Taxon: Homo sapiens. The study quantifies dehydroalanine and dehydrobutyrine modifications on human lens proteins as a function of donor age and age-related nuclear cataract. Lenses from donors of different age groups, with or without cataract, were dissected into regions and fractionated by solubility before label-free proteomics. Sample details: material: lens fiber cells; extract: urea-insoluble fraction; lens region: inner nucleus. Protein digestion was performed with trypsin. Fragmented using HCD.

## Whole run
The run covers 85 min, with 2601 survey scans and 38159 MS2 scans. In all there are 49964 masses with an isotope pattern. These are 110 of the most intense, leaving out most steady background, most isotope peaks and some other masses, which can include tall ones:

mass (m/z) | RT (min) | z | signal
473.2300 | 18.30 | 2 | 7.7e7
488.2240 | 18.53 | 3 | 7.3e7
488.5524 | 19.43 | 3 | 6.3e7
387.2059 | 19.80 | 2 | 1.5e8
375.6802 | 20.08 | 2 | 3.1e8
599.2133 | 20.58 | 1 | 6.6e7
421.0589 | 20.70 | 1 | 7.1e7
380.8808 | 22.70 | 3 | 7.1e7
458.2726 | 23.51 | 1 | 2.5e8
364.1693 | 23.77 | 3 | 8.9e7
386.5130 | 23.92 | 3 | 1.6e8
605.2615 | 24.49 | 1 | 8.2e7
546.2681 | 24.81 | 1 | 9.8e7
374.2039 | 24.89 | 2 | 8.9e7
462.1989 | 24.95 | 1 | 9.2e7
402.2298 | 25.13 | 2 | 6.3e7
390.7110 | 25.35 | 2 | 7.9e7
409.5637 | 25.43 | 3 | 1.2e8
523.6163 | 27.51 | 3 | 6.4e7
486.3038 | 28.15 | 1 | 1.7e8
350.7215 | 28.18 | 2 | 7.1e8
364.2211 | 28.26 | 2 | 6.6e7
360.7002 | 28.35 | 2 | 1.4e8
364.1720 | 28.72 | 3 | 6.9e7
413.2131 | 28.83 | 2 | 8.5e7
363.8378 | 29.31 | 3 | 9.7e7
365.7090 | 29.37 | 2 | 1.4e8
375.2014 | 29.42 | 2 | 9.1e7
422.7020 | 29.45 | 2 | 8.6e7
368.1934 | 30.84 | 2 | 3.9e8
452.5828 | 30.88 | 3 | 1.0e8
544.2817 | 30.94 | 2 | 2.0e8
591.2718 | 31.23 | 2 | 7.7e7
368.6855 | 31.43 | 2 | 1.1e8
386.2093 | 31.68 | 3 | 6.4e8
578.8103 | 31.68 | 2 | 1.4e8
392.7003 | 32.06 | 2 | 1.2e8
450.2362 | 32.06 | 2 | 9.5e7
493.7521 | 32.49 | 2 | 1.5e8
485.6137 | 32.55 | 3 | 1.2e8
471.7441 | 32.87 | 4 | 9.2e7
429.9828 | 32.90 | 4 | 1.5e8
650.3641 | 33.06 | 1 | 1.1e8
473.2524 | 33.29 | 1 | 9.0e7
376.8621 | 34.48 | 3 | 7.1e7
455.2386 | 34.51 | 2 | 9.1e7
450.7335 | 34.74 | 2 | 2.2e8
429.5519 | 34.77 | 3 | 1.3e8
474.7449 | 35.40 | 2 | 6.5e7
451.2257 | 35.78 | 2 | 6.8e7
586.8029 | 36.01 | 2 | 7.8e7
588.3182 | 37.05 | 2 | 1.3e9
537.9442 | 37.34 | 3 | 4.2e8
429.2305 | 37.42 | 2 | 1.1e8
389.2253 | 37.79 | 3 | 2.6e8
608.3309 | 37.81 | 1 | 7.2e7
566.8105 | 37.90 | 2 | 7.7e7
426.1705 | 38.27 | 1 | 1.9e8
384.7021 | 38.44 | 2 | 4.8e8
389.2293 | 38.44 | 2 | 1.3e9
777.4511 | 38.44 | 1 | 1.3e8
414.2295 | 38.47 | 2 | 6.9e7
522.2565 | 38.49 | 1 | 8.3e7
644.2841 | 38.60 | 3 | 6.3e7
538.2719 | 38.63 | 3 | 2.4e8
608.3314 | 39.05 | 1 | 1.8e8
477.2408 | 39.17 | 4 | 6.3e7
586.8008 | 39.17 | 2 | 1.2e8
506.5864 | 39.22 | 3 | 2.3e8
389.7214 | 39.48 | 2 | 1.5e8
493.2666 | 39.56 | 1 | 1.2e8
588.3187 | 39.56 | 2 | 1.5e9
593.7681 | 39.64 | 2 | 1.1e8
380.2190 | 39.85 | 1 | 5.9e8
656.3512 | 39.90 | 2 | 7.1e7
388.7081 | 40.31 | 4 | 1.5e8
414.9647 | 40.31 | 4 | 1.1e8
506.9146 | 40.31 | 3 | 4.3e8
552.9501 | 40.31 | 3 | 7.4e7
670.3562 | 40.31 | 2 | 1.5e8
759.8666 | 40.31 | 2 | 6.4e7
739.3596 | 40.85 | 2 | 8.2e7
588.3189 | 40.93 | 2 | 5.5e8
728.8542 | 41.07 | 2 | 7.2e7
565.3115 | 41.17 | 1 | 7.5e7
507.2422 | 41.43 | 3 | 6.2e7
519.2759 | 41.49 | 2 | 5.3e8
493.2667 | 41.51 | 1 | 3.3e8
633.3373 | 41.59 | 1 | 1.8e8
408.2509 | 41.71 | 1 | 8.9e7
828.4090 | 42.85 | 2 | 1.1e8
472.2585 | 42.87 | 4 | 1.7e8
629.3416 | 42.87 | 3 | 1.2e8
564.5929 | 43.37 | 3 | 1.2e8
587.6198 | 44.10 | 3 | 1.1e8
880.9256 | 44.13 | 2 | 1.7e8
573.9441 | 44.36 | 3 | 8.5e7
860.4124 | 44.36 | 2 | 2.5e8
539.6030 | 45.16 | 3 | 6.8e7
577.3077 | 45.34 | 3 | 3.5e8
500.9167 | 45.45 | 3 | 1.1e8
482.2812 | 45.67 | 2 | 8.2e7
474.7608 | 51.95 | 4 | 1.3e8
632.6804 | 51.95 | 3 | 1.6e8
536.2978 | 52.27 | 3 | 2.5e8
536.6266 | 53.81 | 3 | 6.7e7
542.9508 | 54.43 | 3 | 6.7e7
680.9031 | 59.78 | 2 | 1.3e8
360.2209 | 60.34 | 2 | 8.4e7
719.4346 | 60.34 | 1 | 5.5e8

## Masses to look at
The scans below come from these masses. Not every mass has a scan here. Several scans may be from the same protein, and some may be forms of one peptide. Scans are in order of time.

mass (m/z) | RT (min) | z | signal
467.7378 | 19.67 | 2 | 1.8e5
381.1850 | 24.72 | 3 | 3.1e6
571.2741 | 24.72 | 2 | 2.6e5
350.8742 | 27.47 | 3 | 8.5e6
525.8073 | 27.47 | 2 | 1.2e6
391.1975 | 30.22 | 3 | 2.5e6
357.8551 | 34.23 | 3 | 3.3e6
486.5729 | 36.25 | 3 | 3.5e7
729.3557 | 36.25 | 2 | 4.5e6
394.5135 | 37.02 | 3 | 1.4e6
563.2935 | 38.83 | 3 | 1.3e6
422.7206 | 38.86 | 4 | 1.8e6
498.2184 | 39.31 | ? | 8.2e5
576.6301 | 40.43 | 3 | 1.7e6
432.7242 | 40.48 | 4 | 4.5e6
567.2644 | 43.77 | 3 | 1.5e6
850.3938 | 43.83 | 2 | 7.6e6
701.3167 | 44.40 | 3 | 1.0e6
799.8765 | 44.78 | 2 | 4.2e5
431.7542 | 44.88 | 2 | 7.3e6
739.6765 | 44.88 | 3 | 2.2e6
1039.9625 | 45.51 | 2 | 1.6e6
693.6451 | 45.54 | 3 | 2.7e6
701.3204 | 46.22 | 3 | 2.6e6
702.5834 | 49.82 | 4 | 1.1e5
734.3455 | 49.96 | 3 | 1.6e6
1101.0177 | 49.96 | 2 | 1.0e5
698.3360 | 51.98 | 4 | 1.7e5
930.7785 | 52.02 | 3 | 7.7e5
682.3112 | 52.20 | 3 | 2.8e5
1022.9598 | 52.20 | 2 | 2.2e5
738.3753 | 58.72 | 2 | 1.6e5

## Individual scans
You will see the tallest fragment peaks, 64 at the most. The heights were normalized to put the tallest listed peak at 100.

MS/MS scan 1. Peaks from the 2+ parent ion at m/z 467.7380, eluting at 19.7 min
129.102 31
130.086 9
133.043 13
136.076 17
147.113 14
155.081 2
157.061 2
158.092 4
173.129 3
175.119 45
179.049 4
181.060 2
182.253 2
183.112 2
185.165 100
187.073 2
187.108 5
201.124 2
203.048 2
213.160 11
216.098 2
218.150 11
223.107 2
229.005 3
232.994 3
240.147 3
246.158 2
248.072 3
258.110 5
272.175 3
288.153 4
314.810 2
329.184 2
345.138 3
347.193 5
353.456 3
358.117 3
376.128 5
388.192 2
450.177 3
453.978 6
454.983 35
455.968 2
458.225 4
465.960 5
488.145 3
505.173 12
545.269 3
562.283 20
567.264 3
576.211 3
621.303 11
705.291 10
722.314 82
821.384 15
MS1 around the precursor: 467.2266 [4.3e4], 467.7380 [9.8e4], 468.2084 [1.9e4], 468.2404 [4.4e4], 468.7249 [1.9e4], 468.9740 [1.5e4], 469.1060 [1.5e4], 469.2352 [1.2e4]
Fragment matches:
147.113 → y1+
218.150 → y2+
347.193 → y3+
562.283 → y5+
722.314 → y6+
821.384 → y7+
213.160 → b2+
129.102 → y1-H2O+
130.086 → y1-NH3+
201.124 → y2-NH3+
329.184 → y3-H2O+
458.225 → y4-NH3+
705.291 → y6-NH3+
185.165 → a2+
216.098 → int. SQ
248.072 → int. C[+57.0215]S
258.110 → int. QE
345.138 → int. SQE
358.117 → int. C[+57.0215]SQ-H2O
376.128 → int. C[+57.0215]SQ
505.173 → int. C[+57.0215]SQE
133.043 → Imm-C(cam)
Matches:
#1 LVC[+57.0215]SQEAK 99%
From: Cytidine deaminase (CDA, P32320)

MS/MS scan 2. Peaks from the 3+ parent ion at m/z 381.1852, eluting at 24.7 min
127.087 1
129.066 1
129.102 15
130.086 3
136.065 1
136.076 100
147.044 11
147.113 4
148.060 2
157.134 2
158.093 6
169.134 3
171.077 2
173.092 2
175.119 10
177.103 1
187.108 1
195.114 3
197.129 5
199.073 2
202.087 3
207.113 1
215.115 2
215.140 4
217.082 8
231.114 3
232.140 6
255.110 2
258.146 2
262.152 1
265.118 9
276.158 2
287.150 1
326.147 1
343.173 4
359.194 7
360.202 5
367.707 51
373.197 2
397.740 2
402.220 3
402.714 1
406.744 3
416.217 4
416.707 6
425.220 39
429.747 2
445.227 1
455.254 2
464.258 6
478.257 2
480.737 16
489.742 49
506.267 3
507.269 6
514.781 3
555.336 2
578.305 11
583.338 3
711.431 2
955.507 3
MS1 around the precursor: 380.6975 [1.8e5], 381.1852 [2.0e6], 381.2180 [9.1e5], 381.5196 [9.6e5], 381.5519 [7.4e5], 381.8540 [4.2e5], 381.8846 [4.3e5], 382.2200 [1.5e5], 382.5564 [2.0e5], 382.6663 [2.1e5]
Fragment matches:
175.119 → y1+
232.140 → y2+
360.202 → y3+
507.269 → y4+
578.305 → y5+
367.707 → y6++
425.220 → y7++
489.742 → y8++
158.093 → y1-NH3+
215.115 → y2-NH3+
343.173 → y3-NH3+
359.194 → y6-NH3++
416.217 → y7-H2O++
416.707 → y7-NH3++
480.737 → y8-H2O++
265.118 → a2+
136.076 → Imm-Y
Matches:
#1 YEDRAFQGR 99%
From: Gamma-crystallin C (CRYGC, P07315) (or a close relative)

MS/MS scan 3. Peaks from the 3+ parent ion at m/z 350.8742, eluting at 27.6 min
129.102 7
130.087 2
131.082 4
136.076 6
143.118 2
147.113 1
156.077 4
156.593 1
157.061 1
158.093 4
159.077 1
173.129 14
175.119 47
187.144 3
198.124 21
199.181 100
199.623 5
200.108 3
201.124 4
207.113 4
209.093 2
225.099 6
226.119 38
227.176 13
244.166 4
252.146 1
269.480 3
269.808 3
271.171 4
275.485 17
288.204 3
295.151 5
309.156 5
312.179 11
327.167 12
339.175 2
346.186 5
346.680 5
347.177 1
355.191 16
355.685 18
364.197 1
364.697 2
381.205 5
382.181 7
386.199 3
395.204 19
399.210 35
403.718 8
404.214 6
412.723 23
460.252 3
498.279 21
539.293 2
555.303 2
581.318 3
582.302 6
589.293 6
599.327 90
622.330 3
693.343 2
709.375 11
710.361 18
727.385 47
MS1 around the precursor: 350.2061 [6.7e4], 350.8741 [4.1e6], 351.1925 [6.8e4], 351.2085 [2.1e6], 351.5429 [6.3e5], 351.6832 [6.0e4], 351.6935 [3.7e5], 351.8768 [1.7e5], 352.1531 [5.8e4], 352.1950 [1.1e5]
Fragment matches:
175.119 → y1+
312.179 → y2+
156.593 → y2++
399.210 → y3+
200.108 → y3++
498.279 → y4+
599.327 → y5+
727.385 → y6+
364.197 → y6++
412.723 → y7++
275.485 → y7+++
227.176 → b2+
158.093 → y1-NH3+
295.151 → y2-NH3+
382.181 → y3-NH3+
581.318 → y5-H2O+
582.302 → y5-NH3+
709.375 → y6-H2O+
710.361 → y6-NH3+
355.191 → y6-H2O++
355.685 → y6-NH3++
403.718 → y7-H2O++
404.214 → y7-NH3++
199.181 → a2+
173.129 → int. TV-CO
198.124 → int. PQ-CO
201.124 → int. TV
225.099 → int. SH
226.119 → int. PQ
309.156 → int. PQT-H2O
327.167 → int. PQT
Matches:
#1 LIPQTVSHR 99%
From: Gamma-crystallin C (CRYGC, P07315)

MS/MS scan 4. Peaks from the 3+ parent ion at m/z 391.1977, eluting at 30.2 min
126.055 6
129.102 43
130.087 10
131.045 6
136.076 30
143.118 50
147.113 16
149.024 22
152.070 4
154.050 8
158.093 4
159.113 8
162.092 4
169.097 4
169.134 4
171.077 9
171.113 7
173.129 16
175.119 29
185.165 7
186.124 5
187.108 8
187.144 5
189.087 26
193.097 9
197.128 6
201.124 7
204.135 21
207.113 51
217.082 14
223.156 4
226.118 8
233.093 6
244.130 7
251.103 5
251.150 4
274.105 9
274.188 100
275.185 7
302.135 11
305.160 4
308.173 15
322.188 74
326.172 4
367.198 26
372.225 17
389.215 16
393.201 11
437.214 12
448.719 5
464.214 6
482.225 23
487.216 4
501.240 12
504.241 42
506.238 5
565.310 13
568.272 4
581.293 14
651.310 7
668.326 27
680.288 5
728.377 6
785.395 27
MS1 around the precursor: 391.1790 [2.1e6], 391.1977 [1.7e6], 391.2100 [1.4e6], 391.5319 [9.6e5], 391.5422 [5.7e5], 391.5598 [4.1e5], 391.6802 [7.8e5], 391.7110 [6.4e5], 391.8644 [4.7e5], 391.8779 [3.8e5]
Fragment matches:
175.119 → y1+
322.188 → y2+
437.214 → y3+
565.310 → y4+
728.377 → y5+
785.395 → y6+
393.201 → y6++
501.240 → y8++
171.113 → b2+
158.093 → y1-NH3+
305.160 → y2-NH3+
448.719 → y7-H2O++
143.118 → a2+
274.105 → int. SEG
464.214 → int. GYKD
136.076 → Imm-Y
Matches:
#1 AVSEGYKDFR 99%
From: Cytidine deaminase (CDA, P32320)

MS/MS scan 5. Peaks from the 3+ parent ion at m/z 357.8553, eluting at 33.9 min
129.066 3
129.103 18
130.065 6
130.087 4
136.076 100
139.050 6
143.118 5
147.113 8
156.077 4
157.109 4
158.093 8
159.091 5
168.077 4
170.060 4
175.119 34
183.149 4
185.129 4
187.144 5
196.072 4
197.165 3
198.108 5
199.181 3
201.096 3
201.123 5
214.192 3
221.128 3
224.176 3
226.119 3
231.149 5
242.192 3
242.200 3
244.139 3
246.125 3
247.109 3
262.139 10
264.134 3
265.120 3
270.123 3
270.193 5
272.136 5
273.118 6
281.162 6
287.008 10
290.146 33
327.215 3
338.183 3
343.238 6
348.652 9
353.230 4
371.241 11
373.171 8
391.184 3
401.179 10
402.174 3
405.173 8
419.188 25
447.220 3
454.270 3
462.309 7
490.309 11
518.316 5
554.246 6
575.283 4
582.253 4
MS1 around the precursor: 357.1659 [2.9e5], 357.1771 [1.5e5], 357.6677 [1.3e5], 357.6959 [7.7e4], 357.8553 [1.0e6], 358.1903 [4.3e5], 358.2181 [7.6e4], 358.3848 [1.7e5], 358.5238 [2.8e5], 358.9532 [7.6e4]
Fragment matches:
175.119 → y1+
290.146 → y2+
419.188 → y3+
582.253 → y4+
343.238 → b3+
157.109 → y1-H2O+
158.093 → y1-NH3+
272.136 → y2-H2O+
273.118 → y2-NH3+
401.179 → y3-H2O+
224.176 → b2-H2O+
214.192 → a2+
136.076 → Imm-Y
Matches:
#1 KITFYEDR 99%
From: Gamma-crystallin C (CRYGC, P07315) (or a close relative)

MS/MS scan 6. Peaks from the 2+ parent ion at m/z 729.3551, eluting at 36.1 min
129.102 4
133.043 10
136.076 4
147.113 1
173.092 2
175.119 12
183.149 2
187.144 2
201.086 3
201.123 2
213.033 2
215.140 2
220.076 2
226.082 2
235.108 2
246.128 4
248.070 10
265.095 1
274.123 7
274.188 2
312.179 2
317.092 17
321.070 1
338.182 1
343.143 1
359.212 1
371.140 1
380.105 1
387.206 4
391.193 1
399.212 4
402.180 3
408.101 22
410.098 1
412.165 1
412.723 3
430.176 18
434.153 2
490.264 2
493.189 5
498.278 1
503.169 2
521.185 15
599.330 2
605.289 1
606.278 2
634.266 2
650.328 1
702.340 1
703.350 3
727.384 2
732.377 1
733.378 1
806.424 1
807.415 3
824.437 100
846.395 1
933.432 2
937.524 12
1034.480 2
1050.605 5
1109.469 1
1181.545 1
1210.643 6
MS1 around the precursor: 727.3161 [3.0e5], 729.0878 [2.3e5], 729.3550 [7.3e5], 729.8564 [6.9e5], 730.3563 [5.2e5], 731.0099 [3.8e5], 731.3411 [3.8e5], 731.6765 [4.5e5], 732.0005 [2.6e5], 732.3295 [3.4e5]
Relative to scan 3, this peptide measures about 407.09 Da heavier. The peaks in common include that scan's y1+, y2+, y3+, y4+, y5+, y6+ and y7++. Shifted by that mass: scan 3's b2+ to 634.266 (b5+ here).
Fragment matches:
175.119 → y1+
312.179 → y2+
399.212 → y3+
498.278 → y4+
599.330 → y5+
727.384 → y6+
824.437 → y7+
412.723 → y7++
937.524 → y8+
1050.605 → y9+
1210.643 → y10+
248.070 → b2+
408.101 → b3+
521.185 → b4+
634.266 → b5+
806.424 → y7-H2O+
807.415 → y7-NH3+
503.169 → b4-H2O+
220.076 → a2+
380.105 → a3+
493.189 → a4+
606.278 → a5+
201.123 → int. TV
246.128 → int. C[+57.0215]L-CO
274.123 → int. C[+57.0215]L
321.070 → int. C[+57.0215]C[+57.0215]
387.206 → int. C[+57.0215]LI
434.153 → int. C[+57.0215]C[+57.0215]L
650.328 → int. PQTVSH
133.043 → Imm-C(cam)
Matches:
#1 SC[+57.0215]C[+57.0215]LIPQTVSHR 99%
From: Gamma-crystallin C (CRYGC, P07315)

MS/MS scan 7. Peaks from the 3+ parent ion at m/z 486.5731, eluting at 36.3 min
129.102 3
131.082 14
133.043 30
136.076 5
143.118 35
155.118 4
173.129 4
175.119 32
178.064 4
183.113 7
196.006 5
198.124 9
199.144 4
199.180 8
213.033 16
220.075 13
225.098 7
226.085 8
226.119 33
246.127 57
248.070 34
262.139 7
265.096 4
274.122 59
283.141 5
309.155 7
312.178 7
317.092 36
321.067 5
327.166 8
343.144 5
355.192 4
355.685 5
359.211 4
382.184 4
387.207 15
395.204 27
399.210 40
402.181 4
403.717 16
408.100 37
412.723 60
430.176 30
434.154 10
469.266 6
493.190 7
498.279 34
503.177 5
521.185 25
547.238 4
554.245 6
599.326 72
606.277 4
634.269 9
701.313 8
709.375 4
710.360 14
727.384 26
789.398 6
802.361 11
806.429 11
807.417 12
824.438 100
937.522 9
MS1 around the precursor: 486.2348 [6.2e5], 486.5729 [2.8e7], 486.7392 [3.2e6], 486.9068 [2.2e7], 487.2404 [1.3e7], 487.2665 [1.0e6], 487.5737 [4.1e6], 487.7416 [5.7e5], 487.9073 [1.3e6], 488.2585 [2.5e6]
Same neutral mass as scan 6, in a different charge state and at about the same time. The peaks in common include that scan's y2+, y3+, y4+, y5+, y6+, y7+, y7++ and y8+.
Fragment matches:
175.119 → y1+
312.178 → y2+
399.210 → y3+
498.279 → y4+
599.326 → y5+
727.384 → y6+
824.438 → y7+
412.723 → y7++
937.522 → y8+
469.266 → y8++
248.070 → b2+
408.100 → b3+
521.185 → b4+
634.269 → b5+
382.184 → y3-NH3+
709.375 → y6-H2O+
710.360 → y6-NH3+
355.192 → y6-H2O++
355.685 → y6-NH3++
806.429 → y7-H2O+
807.417 → y7-NH3+
403.717 → y7-H2O++
503.177 → b4-H2O+
220.075 → a2+
493.190 → a4+
606.277 → a5+
198.124 → int. PQ-CO
225.098 → int. SH
226.119 → int. PQ
246.127 → int. C[+57.0215]L-CO
274.122 → int. C[+57.0215]L
309.155 → int. PQT-H2O
321.067 → int. C[+57.0215]C[+57.0215]
327.166 → int. PQT
387.207 → int. C[+57.0215]LI
434.154 → int. C[+57.0215]C[+57.0215]L
547.238 → int. C[+57.0215]C[+57.0215]LI
133.043 → Imm-C(cam)
Matches:
#1 SC[+57.0215]C[+57.0215]LIPQTVSHR 99%
From: Gamma-crystallin C (CRYGC, P07315)

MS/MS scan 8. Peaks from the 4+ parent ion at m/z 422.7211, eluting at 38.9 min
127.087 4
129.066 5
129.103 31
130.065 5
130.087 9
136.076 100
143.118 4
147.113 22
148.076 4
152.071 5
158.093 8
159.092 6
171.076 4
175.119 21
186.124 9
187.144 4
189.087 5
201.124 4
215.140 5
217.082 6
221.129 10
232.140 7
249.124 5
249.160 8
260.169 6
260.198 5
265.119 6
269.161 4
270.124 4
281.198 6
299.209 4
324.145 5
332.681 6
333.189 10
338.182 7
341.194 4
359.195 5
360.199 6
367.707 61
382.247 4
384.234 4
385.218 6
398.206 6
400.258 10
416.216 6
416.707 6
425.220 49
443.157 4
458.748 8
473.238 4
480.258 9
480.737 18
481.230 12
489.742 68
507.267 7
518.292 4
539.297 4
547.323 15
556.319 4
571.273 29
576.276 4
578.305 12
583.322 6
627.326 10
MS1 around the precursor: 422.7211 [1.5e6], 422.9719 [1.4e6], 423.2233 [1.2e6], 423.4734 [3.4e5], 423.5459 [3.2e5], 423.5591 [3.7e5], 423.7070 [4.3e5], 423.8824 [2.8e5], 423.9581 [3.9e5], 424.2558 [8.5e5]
Compared with scan 2, this peptide measures about 546.32 Da heavier. Recurring here: that scan's y1+, y2+, y3+, y4+, y5+, y6++, y7++ and y8++.
Fragment matches:
175.119 → y1+
232.140 → y2+
360.199 → y3+
507.267 → y4+
578.305 → y5+
367.707 → y6++
425.220 → y7++
489.742 → y8++
571.273 → y9++
186.124 → b2+
299.209 → b3+
400.258 → b4+
547.323 → b5+
158.093 → y1-NH3+
359.195 → y6-NH3++
416.216 → y7-H2O++
416.707 → y7-NH3++
480.737 → y8-H2O++
481.230 → y8-NH3++
281.198 → b3-H2O+
382.247 → b4-H2O+
187.144 → int. IT-CO
215.140 → int. IT
221.129 → int. TF-CO
249.124 → int. TF
136.076 → Imm-Y
Matches:
#1 GKITFYEDRAFQGR 99%
From: Gamma-crystallin C (CRYGC, P07315) (or a close relative)

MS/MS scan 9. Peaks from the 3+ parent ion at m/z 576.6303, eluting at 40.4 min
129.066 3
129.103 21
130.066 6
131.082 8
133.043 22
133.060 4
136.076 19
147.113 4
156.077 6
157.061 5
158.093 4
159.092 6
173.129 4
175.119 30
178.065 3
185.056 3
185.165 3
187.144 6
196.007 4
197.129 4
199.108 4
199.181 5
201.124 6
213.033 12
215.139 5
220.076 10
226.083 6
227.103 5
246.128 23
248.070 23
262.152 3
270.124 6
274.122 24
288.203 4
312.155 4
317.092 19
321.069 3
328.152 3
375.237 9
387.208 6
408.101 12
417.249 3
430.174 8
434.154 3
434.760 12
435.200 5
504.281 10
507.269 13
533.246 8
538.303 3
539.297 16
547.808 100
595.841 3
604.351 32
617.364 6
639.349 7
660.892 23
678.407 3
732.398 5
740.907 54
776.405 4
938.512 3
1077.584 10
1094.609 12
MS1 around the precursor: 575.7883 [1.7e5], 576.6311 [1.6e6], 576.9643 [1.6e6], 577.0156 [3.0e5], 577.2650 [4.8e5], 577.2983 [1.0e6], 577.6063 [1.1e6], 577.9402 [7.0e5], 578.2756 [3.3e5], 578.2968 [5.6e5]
Relative to scan 7, the neutral mass is about 270.17 Da heavier. Shared peaks include scan 7's b2+, b3+ and y1+. Shifted by that mass, divided by the ion's charge: that scan's y7+ to 1094.609 (y9+ here), y7++ to 547.808 (y9++ here), y8++ to 604.351 (y10++ here).
Fragment matches:
175.119 → y1+
288.203 → y2+
434.760 → y7++
1094.609 → y9+
547.808 → y9++
604.351 → y10++
660.892 → y11++
740.907 → y12++
248.070 → b2+
408.101 → b3+
158.093 → y1-NH3+
1077.584 → y9-NH3+
539.297 → y9-NH3++
595.841 → y10-NH3++
732.398 → y12-NH3++
220.076 → a2+
173.129 → int. TV-CO
199.108 → int. PQ[+0.9840]-CO
201.124 → int. TV
227.103 → int. PQ[+0.9840]
246.128 → int. C[+57.0215]L-CO
274.122 → int. C[+57.0215]L
321.069 → int. C[+57.0215]C[+57.0215]
328.152 → int. PQ[+0.9840]T
387.208 → int. C[+57.0215]LI
434.154 → int. C[+57.0215]C[+57.0215]L
133.043 → Imm-C(cam)
Matches:
#1 SC[+57.0215]C[+57.0215]LIPQ[+0.9840]TVSHRLR 95%
From: Gamma-crystallin C (CRYGC, P07315)

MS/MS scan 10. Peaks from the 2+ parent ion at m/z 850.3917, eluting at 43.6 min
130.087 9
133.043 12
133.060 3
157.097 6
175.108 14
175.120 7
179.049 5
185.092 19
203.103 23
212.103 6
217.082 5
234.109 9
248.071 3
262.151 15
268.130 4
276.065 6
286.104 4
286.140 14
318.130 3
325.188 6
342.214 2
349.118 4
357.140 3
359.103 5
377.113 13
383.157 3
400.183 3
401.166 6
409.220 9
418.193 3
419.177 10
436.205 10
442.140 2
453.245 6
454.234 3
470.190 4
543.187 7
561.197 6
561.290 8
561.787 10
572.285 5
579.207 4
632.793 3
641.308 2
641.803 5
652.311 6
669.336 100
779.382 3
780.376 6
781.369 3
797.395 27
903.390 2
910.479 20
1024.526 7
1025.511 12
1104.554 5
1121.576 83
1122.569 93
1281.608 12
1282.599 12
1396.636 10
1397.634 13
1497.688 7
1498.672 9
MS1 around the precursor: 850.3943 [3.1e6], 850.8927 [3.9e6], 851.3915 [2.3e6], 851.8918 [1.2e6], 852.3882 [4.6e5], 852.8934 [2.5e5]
Fragment matches:
175.120 → y1+
262.151 → y2+
409.220 → y3+
572.285 → y4+
669.336 → y5+
797.395 → y6+
910.479 → y7+
1024.526 → y8+
1121.576 → y9+
561.290 → y9++
1281.608 → y10+
641.308 → y10++
1396.636 → y11+
1497.688 → y12+
203.103 → b2+
419.177 → b4+
579.207 → b5+
903.390 → b8+
652.311 → y5-NH3+
779.382 → y6-H2O+
780.376 → y6-NH3+
1104.554 → y9-NH3+
632.793 → y10-NH3++
185.092 → b2-H2O+
286.140 → b3-H2O+
401.166 → b4-H2O+
561.197 → b5-H2O+
175.108 → a2+
212.103 → int. PN
217.082 → int. TD
248.071 → int. DC[+57.0215]-CO
276.065 → int. DC[+57.0215]
318.130 → int. TTD
325.188 → int. PNL
359.103 → int. TDC[+57.0215]-H2O
377.113 → int. TDC[+57.0215]
453.245 → int. PNLQ
133.043 → Imm-C(cam)
561.787 → y9++ isotope
1122.569 → y9+ isotope
1397.634 → y11+ isotope
Matches:
#1 TTTDC[+57.0215]PNLQPYFSR 99%
From: Gamma-crystallin C (CRYGC, P07315)

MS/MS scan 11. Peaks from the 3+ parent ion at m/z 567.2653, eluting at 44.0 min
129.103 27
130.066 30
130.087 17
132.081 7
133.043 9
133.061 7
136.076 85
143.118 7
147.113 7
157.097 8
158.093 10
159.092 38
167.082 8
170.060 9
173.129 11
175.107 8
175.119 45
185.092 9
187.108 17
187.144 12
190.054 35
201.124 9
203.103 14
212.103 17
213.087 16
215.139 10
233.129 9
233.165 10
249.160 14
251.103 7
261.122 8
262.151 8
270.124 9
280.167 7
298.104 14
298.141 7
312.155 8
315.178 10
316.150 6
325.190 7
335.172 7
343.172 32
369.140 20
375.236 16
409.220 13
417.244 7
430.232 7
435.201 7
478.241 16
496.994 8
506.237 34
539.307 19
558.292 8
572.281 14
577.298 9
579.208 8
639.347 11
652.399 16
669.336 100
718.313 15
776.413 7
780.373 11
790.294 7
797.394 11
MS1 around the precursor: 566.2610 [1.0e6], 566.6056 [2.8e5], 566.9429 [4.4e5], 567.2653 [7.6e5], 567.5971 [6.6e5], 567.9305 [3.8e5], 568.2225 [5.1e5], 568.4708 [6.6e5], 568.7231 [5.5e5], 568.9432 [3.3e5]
The same neutral mass as scan 10, at another charge and at about the same time. The peaks in common include scan 10's b2+, b5+, y1+, y2+, y3+, y4+, y5+ and y6+.
Fragment matches:
175.119 → y1+
262.151 → y2+
409.220 → y3+
572.281 → y4+
669.336 → y5+
335.172 → y5++
797.394 → y6+
203.103 → b2+
579.208 → b5+
158.093 → y1-NH3+
780.373 → y6-NH3+
185.092 → b2-H2O+
175.107 → a2+
133.043 → Imm-C(cam)
136.076 → Imm-Y
Matches:
#1 TTTDC[+57.0215]PNLQPYFSR 99%
From: Gamma-crystallin C (CRYGC, P07315)

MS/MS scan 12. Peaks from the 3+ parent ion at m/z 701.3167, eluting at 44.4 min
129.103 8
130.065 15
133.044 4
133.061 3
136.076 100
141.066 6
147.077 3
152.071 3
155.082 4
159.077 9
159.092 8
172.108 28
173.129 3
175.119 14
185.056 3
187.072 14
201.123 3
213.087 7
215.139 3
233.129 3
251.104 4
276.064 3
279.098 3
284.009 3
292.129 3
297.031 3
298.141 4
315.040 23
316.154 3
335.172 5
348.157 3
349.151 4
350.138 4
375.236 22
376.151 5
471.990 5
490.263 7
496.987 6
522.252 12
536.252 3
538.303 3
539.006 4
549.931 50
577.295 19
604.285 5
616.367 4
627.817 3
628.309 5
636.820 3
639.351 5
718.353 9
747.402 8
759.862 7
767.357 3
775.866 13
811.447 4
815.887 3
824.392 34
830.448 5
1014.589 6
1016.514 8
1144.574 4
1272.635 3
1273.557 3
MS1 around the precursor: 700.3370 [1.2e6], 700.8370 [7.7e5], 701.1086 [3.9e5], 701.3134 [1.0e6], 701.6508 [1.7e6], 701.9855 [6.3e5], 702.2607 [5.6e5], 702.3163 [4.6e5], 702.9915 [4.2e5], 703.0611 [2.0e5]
Fragment matches: -
Matches: unidentified

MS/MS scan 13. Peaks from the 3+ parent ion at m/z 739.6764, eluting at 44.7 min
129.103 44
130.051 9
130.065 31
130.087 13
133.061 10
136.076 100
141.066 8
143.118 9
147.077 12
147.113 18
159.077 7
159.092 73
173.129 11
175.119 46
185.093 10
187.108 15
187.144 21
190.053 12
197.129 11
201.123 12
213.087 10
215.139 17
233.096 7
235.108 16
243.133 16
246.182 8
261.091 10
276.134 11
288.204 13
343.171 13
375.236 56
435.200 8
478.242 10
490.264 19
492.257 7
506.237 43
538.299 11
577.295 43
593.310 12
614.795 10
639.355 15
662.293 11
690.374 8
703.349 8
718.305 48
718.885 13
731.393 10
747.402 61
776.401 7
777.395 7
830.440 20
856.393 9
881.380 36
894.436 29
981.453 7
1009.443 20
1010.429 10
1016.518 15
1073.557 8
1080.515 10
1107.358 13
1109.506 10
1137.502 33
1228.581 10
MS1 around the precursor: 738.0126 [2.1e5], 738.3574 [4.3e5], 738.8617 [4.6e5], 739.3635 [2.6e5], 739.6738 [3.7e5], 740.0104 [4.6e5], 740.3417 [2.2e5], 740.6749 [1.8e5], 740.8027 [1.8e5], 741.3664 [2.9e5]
Fragment matches:
175.119 → y1+
288.204 → y2+
375.236 → y3+
490.264 → y4+
577.295 → y5+
690.374 → y6+
747.402 → y7+
894.436 → y8+
1080.515 → y9+
856.393 → y14++
343.171 → b3+
506.237 → b4+
881.380 → b7+
1009.443 → b8+
1137.502 → b9+
662.293 → b10++
830.440 → y8-CH4SO+
1016.518 → y9-CH4SO+
478.242 → a4+
1109.506 → a9+
173.129 → int. LS-CO
185.093 → int. PD-CO
201.123 → int. LS
213.087 → int. PD
136.076 → Imm-Y
159.092 → Imm-W
Matches:
#1 RGEYPDYQQWM[+15.9949]GLSDSIR 99%
From: Gamma-crystallin C (CRYGC, P07315) (or a close relative)

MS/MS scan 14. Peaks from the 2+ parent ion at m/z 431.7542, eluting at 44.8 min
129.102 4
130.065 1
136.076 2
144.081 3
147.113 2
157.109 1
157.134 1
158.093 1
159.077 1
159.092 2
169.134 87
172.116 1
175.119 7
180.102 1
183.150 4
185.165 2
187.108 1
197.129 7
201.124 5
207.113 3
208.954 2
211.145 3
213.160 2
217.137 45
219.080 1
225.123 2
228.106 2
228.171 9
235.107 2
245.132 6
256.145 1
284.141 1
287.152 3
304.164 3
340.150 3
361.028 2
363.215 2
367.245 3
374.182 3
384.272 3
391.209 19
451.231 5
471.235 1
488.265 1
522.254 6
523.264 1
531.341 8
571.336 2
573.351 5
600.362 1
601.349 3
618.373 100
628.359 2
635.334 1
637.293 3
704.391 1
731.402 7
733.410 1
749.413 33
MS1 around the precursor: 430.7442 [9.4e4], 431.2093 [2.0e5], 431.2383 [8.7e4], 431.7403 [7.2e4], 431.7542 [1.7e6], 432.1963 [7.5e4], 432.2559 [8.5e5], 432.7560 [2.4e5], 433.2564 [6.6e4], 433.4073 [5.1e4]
Fragment matches:
147.113 → y1+
531.341 → y4+
618.373 → y5+
749.413 → y6+
245.132 → b2+
129.102 → y1-H2O+
187.108 → y2-NH3+
600.362 → y5-H2O+
601.349 → y5-NH3+
731.402 → y6-H2O+
217.137 → a2+
304.164 → a3+
219.080 → int. MS
Matches:
#1 LMSK[+43.0058]RGK 80%
From: Formin-binding protein 4 (FNBP4, Q8N3X1), if the peptide is right

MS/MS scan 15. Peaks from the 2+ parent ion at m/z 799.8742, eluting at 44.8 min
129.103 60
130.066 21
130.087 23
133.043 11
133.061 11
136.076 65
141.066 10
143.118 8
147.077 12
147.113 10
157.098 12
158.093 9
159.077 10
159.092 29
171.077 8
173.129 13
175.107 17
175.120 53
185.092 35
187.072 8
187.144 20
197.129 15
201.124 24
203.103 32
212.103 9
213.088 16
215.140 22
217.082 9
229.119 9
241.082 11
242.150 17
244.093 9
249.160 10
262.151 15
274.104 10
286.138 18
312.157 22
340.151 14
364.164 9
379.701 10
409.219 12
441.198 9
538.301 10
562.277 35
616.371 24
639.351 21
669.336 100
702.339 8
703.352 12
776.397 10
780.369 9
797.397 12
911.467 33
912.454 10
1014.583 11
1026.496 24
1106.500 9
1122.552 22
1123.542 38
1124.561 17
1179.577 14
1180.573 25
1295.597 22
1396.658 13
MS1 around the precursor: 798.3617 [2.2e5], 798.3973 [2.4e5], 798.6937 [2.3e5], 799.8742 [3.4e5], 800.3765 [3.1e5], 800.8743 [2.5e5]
Compared with scan 10, this peptide measures about 101.04 Da lighter. Shared peaks include scan 10's b2+, y1+, y2+, y3+, y5+ and y6+.
Fragment matches:
175.120 → y1+
262.151 → y2+
409.219 → y3+
669.336 → y5+
797.397 → y6+
203.103 → b2+
158.093 → y1-NH3+
780.369 → y6-NH3+
185.092 → b2-H2O+
175.107 → a2+
133.043 → Imm-C(cam)
136.076 → Imm-Y
Matches:
#1 TTDC[+57.0215]PNLQPYFSR 99%
From: Gamma-crystallin C (CRYGC, P07315) (or a close relative)

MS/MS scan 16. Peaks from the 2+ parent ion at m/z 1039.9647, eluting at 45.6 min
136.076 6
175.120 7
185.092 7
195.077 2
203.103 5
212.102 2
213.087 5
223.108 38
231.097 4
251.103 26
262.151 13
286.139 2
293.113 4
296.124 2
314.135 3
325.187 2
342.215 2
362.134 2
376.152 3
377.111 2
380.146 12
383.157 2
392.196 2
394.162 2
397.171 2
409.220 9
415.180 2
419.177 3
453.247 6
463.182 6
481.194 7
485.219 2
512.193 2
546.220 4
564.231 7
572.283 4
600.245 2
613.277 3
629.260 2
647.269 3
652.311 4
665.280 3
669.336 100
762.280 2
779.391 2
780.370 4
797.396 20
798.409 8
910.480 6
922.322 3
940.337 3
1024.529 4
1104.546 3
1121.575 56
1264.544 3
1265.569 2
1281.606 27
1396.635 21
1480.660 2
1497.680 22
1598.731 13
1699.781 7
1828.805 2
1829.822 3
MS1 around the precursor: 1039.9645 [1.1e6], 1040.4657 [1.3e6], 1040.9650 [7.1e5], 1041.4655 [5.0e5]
Relative to scan 11, this peptide measures about 379.14 Da heavier. Shared peaks include scan 11's y1+, y2+, y3+, y4+, y5+ and y6+.
Fragment matches:
175.120 → y1+
262.151 → y2+
409.220 → y3+
572.283 → y4+
669.336 → y5+
797.396 → y6+
910.480 → y7+
1024.529 → y8+
1121.575 → y9+
1281.606 → y10+
1396.635 → y11+
1497.680 → y12+
1598.731 → y13+
1699.781 → y14+
1828.805 → y15+
251.103 → b2+
380.146 → b3+
481.194 → b4+
392.196 → y3-NH3+
652.311 → y5-NH3+
779.391 → y6-H2O+
780.370 → y6-NH3+
1104.546 → y9-NH3+
1480.660 → y12-NH3+
362.134 → b3-H2O+
463.182 → b4-H2O+
564.231 → b5-H2O+
665.280 → b6-H2O+
940.337 → b8-H2O+
223.108 → a2+
185.092 → int. TT-H2O
203.103 → int. TT
212.102 → int. PN
213.087 → int. ET-H2O
231.097 → int. ET
293.113 → int. YE
325.187 → int. PNL
376.152 → int. YET-H2O
377.111 → int. TDC[+57.0215]
394.162 → int. YET
419.177 → int. TTTD
453.247 → int. PNLQ
485.219 → int. C[+57.0215]PNL
136.076 → Imm-Y
1829.822 → y15+ isotope
Matches:
#1 SYETTTDC[+57.0215]PNLQPYFSR 99%
From: Gamma-crystallin C (CRYGC, P07315)

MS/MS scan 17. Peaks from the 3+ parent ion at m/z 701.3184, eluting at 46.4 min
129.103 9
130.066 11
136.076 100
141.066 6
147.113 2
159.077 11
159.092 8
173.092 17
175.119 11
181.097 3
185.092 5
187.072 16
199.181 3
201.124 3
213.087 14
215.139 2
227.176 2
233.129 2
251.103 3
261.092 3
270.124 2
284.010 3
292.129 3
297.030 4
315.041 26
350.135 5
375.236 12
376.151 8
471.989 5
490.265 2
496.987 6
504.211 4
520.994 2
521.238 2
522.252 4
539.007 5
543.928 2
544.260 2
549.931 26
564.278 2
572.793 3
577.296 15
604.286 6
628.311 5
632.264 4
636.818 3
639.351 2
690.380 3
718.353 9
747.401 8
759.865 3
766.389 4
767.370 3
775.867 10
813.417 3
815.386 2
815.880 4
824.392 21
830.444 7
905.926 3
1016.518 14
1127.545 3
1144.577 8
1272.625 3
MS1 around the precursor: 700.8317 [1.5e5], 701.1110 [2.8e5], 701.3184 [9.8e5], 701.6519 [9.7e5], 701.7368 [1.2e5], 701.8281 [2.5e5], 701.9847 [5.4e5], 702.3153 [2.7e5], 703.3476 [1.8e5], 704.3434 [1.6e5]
Fragment matches: -
Matches: unassigned

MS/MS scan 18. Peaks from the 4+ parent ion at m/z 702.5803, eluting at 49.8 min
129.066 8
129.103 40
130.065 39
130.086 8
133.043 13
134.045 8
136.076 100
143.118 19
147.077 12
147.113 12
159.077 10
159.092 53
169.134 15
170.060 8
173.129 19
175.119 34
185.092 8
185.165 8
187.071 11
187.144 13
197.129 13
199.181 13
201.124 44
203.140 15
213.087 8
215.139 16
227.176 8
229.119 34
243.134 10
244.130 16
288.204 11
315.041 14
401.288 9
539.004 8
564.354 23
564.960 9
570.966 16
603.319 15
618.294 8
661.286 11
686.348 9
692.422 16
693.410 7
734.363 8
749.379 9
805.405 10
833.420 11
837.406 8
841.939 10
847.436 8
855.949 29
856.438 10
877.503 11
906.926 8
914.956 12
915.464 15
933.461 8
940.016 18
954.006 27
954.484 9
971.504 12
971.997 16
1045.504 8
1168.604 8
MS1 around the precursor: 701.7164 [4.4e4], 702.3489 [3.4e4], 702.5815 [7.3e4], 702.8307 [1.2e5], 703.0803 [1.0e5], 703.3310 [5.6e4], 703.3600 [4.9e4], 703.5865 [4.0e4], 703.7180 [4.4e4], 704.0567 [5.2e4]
Fragment matches:
175.119 → y1+
288.204 → y2+
401.288 → y3+
564.354 → y4+
692.422 → y5+
877.503 → y7+
1168.604 → y9+
833.420 → y13++
914.956 → y14++
971.504 → y15++
229.119 → b2+
201.124 → a2+
133.043 → Imm-C(cam)
136.076 → Imm-Y
159.092 → Imm-W
915.464 → y14++ isotope
971.997 → y15++ isotope
Matches:
#1 VESGC[+57.0215]WM[+15.9949]LYERPN[+0.9840]YQGQQYLLR 65%
#2 VESGC[+57.0215]WM[+15.9949]LYERPNYQ[+0.9840]GQQYLLR 15%
#3 VESGC[+57.0215]W[+15.9949]MLYERPN[+0.9840]YQGQQYLLR 10%
From: Gamma-crystallin C (CRYGC, P07315)

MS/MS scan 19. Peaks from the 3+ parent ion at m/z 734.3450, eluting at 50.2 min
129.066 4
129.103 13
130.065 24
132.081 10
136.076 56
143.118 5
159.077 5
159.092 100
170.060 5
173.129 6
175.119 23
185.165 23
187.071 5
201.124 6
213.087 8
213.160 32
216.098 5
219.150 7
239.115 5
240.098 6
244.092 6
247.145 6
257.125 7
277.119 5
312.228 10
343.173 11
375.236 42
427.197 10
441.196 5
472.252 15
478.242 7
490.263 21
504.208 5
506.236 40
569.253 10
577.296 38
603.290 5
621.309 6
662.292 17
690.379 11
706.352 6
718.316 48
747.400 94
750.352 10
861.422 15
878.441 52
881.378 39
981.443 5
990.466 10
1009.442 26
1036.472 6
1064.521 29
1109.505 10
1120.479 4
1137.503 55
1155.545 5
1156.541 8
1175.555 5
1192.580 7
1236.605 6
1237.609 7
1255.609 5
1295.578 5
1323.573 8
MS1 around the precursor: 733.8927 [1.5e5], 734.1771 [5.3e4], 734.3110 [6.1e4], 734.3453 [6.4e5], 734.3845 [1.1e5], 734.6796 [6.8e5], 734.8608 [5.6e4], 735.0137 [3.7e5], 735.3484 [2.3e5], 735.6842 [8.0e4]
Relative to scan 13, this peptide measures about 15.99 Da lighter. The peaks in common include that scan's b9+, b10++, y1+, y3+, y4+, y5+, y6+ and y7+. Shifted by that mass: that scan's y8+ to 878.441, y9+ to 1064.521.
Fragment matches:
175.119 → y1+
375.236 → y3+
490.263 → y4+
577.296 → y5+
690.379 → y6+
747.400 → y7+
878.441 → y8+
1064.521 → y9+
1192.580 → y10+
343.173 → b3+
506.236 → b4+
603.290 → b5+
718.316 → b6+
881.378 → b7+
441.196 → b7++
1009.442 → b8+
1137.503 → b9+
569.253 → b9++
1323.573 → b10+
662.292 → b10++
472.252 → y4-H2O+
861.422 → y8-NH3+
1175.555 → y10-NH3+
1120.479 → b9-NH3+
478.242 → a4+
981.443 → a8+
1109.505 → a9+
1295.578 → a10+
159.077 → int. GE-CO
173.129 → int. LS-CO
187.071 → int. GE
201.124 → int. LS
213.087 → int. PD
257.125 → int. QQ
504.208 → int. PDYQ
136.076 → Imm-Y
159.092 → Imm-W
Matches:
#1 RGEYPDYQQWMGLSDSIR 99%
From: Gamma-crystallin C (CRYGC, P07315) (or a close relative)

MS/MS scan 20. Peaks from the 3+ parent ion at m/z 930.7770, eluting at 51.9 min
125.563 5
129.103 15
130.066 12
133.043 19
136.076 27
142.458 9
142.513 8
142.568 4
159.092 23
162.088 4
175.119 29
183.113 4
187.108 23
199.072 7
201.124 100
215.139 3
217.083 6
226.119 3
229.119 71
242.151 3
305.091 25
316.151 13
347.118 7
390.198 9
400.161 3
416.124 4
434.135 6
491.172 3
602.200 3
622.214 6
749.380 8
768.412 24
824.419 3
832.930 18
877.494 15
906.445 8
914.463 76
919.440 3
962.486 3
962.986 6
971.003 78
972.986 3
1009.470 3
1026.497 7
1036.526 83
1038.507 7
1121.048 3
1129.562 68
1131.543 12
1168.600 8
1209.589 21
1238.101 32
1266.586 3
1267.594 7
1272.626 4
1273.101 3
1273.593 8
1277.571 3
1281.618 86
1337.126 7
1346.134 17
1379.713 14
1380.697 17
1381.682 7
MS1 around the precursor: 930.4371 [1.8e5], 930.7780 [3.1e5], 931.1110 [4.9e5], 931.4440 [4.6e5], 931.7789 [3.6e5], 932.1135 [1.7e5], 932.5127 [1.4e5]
Fragment matches:
175.119 → y1+
877.494 → y7+
1168.600 → y9+
1379.713 → y11+
768.412 → y12++
832.930 → y13++
914.463 → y14++
971.003 → y15++
1036.526 → y16++
1129.562 → y17++
1209.589 → y18++
1238.101 → y19++
1281.618 → y20++
1346.134 → y21++
229.119 → b2+
316.151 → b3+
824.419 → y13-NH3++
962.486 → y15-NH3++
1121.048 → y17-NH3++
1273.101 → y20-NH3++
1337.126 → y21-H2O++
201.124 → a2+
199.072 → int. ES-H2O
217.083 → int. ES
305.091 → int. SGC[+57.0215]
347.118 → int. C[+57.0215]W
434.135 → int. ESGC[+57.0215]
491.172 → int. SGC[+57.0215]W
133.043 → Imm-C(cam)
136.076 → Imm-Y
159.092 → Imm-W
962.986 → y15-NH3++ isotope
1273.593 → y20-NH3++ isotope
Matches:
#1 VESGC[+57.0215]WMLYERPNYQGQQYLLR 99%
From: Gamma-crystallin C (CRYGC, P07315)

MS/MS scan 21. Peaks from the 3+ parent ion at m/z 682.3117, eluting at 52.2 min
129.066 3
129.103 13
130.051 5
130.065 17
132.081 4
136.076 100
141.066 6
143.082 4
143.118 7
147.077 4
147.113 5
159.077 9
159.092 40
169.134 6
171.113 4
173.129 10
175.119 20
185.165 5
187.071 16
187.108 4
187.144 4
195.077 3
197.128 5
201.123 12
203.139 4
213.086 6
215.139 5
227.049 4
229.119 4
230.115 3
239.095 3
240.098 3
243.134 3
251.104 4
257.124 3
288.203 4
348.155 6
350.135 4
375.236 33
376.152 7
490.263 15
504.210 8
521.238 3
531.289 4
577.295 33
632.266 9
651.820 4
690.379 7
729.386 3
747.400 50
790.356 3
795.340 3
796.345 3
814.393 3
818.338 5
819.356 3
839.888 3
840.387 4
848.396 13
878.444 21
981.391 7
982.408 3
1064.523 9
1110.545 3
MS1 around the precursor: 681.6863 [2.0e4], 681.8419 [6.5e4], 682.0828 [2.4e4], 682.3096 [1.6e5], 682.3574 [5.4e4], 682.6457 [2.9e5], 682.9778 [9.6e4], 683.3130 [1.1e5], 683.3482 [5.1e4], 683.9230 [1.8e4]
Compared with scan 19, this peptide measures about 156.10 Da lighter. Recurring here: scan 19's y1+, y3+, y4+, y5+, y6+, y7+, y8+ and y9+. Moved by the same mass: scan 19's b3+ to 187.071 (b2+ here), b4+ to 350.135 (b3+ here), b9+ to 981.391 (b8+ here).
Fragment matches:
175.119 → y1+
288.203 → y2+
375.236 → y3+
490.263 → y4+
577.295 → y5+
690.379 → y6+
747.400 → y7+
878.444 → y8+
1064.523 → y9+
848.396 → y14++
187.071 → b2+
350.135 → b3+
981.391 → b8+
729.386 → y7-H2O+
651.820 → y11-H2O++
839.888 → y14-NH3++
159.077 → a2+
143.118 → int. GL-CO
171.113 → int. GL
173.129 → int. LS-CO
201.123 → int. LS
213.086 → int. PD
257.124 → int. QQ
376.152 → int. YPD
504.210 → int. PDYQ
632.266 → int. PDYQQ
136.076 → Imm-Y
159.092 → Imm-W
840.387 → y14-NH3++ isotope
Matches:
#1 GEYPDYQQWMGLSDSIR 99%
From: Gamma-crystallin C (CRYGC, P07315) (or a close relative)

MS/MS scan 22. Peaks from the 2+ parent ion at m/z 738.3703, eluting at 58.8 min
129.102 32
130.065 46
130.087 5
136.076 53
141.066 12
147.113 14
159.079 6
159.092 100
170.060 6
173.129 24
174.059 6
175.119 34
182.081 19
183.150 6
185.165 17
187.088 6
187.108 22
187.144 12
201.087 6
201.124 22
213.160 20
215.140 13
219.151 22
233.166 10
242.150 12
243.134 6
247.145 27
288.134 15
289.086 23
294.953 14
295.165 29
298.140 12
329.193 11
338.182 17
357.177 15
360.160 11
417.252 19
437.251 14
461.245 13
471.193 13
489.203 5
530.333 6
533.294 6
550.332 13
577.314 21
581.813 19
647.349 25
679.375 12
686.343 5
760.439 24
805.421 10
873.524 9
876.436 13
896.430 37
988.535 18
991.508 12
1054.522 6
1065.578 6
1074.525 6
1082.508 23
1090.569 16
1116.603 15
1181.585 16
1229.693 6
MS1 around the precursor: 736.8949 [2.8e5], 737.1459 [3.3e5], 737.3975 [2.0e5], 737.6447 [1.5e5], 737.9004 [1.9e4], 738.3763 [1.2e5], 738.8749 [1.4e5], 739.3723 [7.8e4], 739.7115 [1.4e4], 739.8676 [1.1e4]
Fragment matches:
182.081 → y1+
295.165 → y2+
201.124 → b2+
338.182 → b3+
437.251 → b4+
550.332 → b5+
679.375 → b6+
896.430 → b8+
1082.508 → b9+
1181.585 → b10+
173.129 → a2+
136.076 → Imm-Y
159.092 → Imm-W
Matches:
#1 SLHVLEGC[+57.0215]WVLY 99%
From: Gamma-crystallin C (CRYGC, P07315) (or a close relative)

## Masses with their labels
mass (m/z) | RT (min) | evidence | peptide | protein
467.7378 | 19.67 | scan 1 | LVC[+57.0215]SQEAK | CDA
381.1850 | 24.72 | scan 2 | YEDRAFQGR | CRYGC (or a close relative)
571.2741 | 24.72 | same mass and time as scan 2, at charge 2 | YEDRAFQGR | CRYGC (or a close relative)
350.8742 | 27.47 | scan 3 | LIPQTVSHR | CRYGC
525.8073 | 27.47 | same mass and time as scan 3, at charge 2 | LIPQTVSHR | CRYGC
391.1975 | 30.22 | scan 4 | AVSEGYKDFR | CDA
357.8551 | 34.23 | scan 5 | KITFYEDR | CRYGC (or a close relative)
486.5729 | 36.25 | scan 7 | SC[+57.0215]C[+57.0215]LIPQTVSHR | CRYGC
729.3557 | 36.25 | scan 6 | SC[+57.0215]C[+57.0215]LIPQTVSHR | CRYGC
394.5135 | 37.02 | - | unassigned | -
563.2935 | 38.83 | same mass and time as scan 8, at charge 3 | GKITFYEDRAFQGR | CRYGC (or a close relative)
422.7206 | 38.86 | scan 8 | GKITFYEDRAFQGR | CRYGC (or a close relative)
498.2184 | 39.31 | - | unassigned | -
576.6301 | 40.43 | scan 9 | SC[+57.0215]C[+57.0215]LIPQ[+0.9840]TVSHRLR | CRYGC
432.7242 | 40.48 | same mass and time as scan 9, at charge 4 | SC[+57.0215]C[+57.0215]LIPQ[+0.9840]TVSHRLR | CRYGC
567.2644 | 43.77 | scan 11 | TTTDC[+57.0215]PNLQPYFSR | CRYGC
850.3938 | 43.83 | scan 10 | TTTDC[+57.0215]PNLQPYFSR | CRYGC
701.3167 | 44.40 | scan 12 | unassigned | -
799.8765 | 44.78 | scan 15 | TTDC[+57.0215]PNLQPYFSR | CRYGC (or a close relative)
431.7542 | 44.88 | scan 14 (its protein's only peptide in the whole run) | LMSK[+43.0058]RGK (uncertain) | FNBP4, if the peptide is right (rests on one peptide)
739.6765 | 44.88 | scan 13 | RGEYPDYQQWM[+15.9949]GLSDSIR | CRYGC (or a close relative)
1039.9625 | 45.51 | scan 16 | SYETTTDC[+57.0215]PNLQPYFSR | CRYGC
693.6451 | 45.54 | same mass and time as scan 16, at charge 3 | SYETTTDC[+57.0215]PNLQPYFSR | CRYGC
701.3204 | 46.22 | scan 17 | unassigned | -
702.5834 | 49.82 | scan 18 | VESGC[+57.0215]WM[+15.9949]LYERPN[+0.9840]YQGQQYLLR (site uncertain) | CRYGC
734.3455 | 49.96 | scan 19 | RGEYPDYQQWMGLSDSIR | CRYGC (or a close relative)
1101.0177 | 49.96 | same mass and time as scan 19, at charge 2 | RGEYPDYQQWMGLSDSIR | CRYGC (or a close relative)
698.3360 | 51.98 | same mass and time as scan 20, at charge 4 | VESGC[+57.0215]WMLYERPNYQGQQYLLR | CRYGC
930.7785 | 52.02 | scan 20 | VESGC[+57.0215]WMLYERPNYQGQQYLLR | CRYGC
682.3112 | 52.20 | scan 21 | GEYPDYQQWMGLSDSIR | CRYGC (or a close relative)
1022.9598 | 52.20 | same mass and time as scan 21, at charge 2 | GEYPDYQQWMGLSDSIR | CRYGC (or a close relative)
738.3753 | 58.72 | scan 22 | SLHVLEGC[+57.0215]WVLY | CRYGC (or a close relative)

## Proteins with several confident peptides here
- Scans 1 and 4: 2 peptides of Cytidine deaminase (CDA, P32320). These scans cover residues 19-26 and 74-83 of its 146 residues.
- Scans 2, 3, 5, 6, 7, 8, 9, 10, 11, 13, 15, 16, 18, 19, 20, 21 and 22: 13 peptides of Gamma-crystallin C (CRYGC, P07315). These scans cover residues 2-32, 38-91 and 123-134 of its 174 residues. 7 of the peptides could also come from a close relative.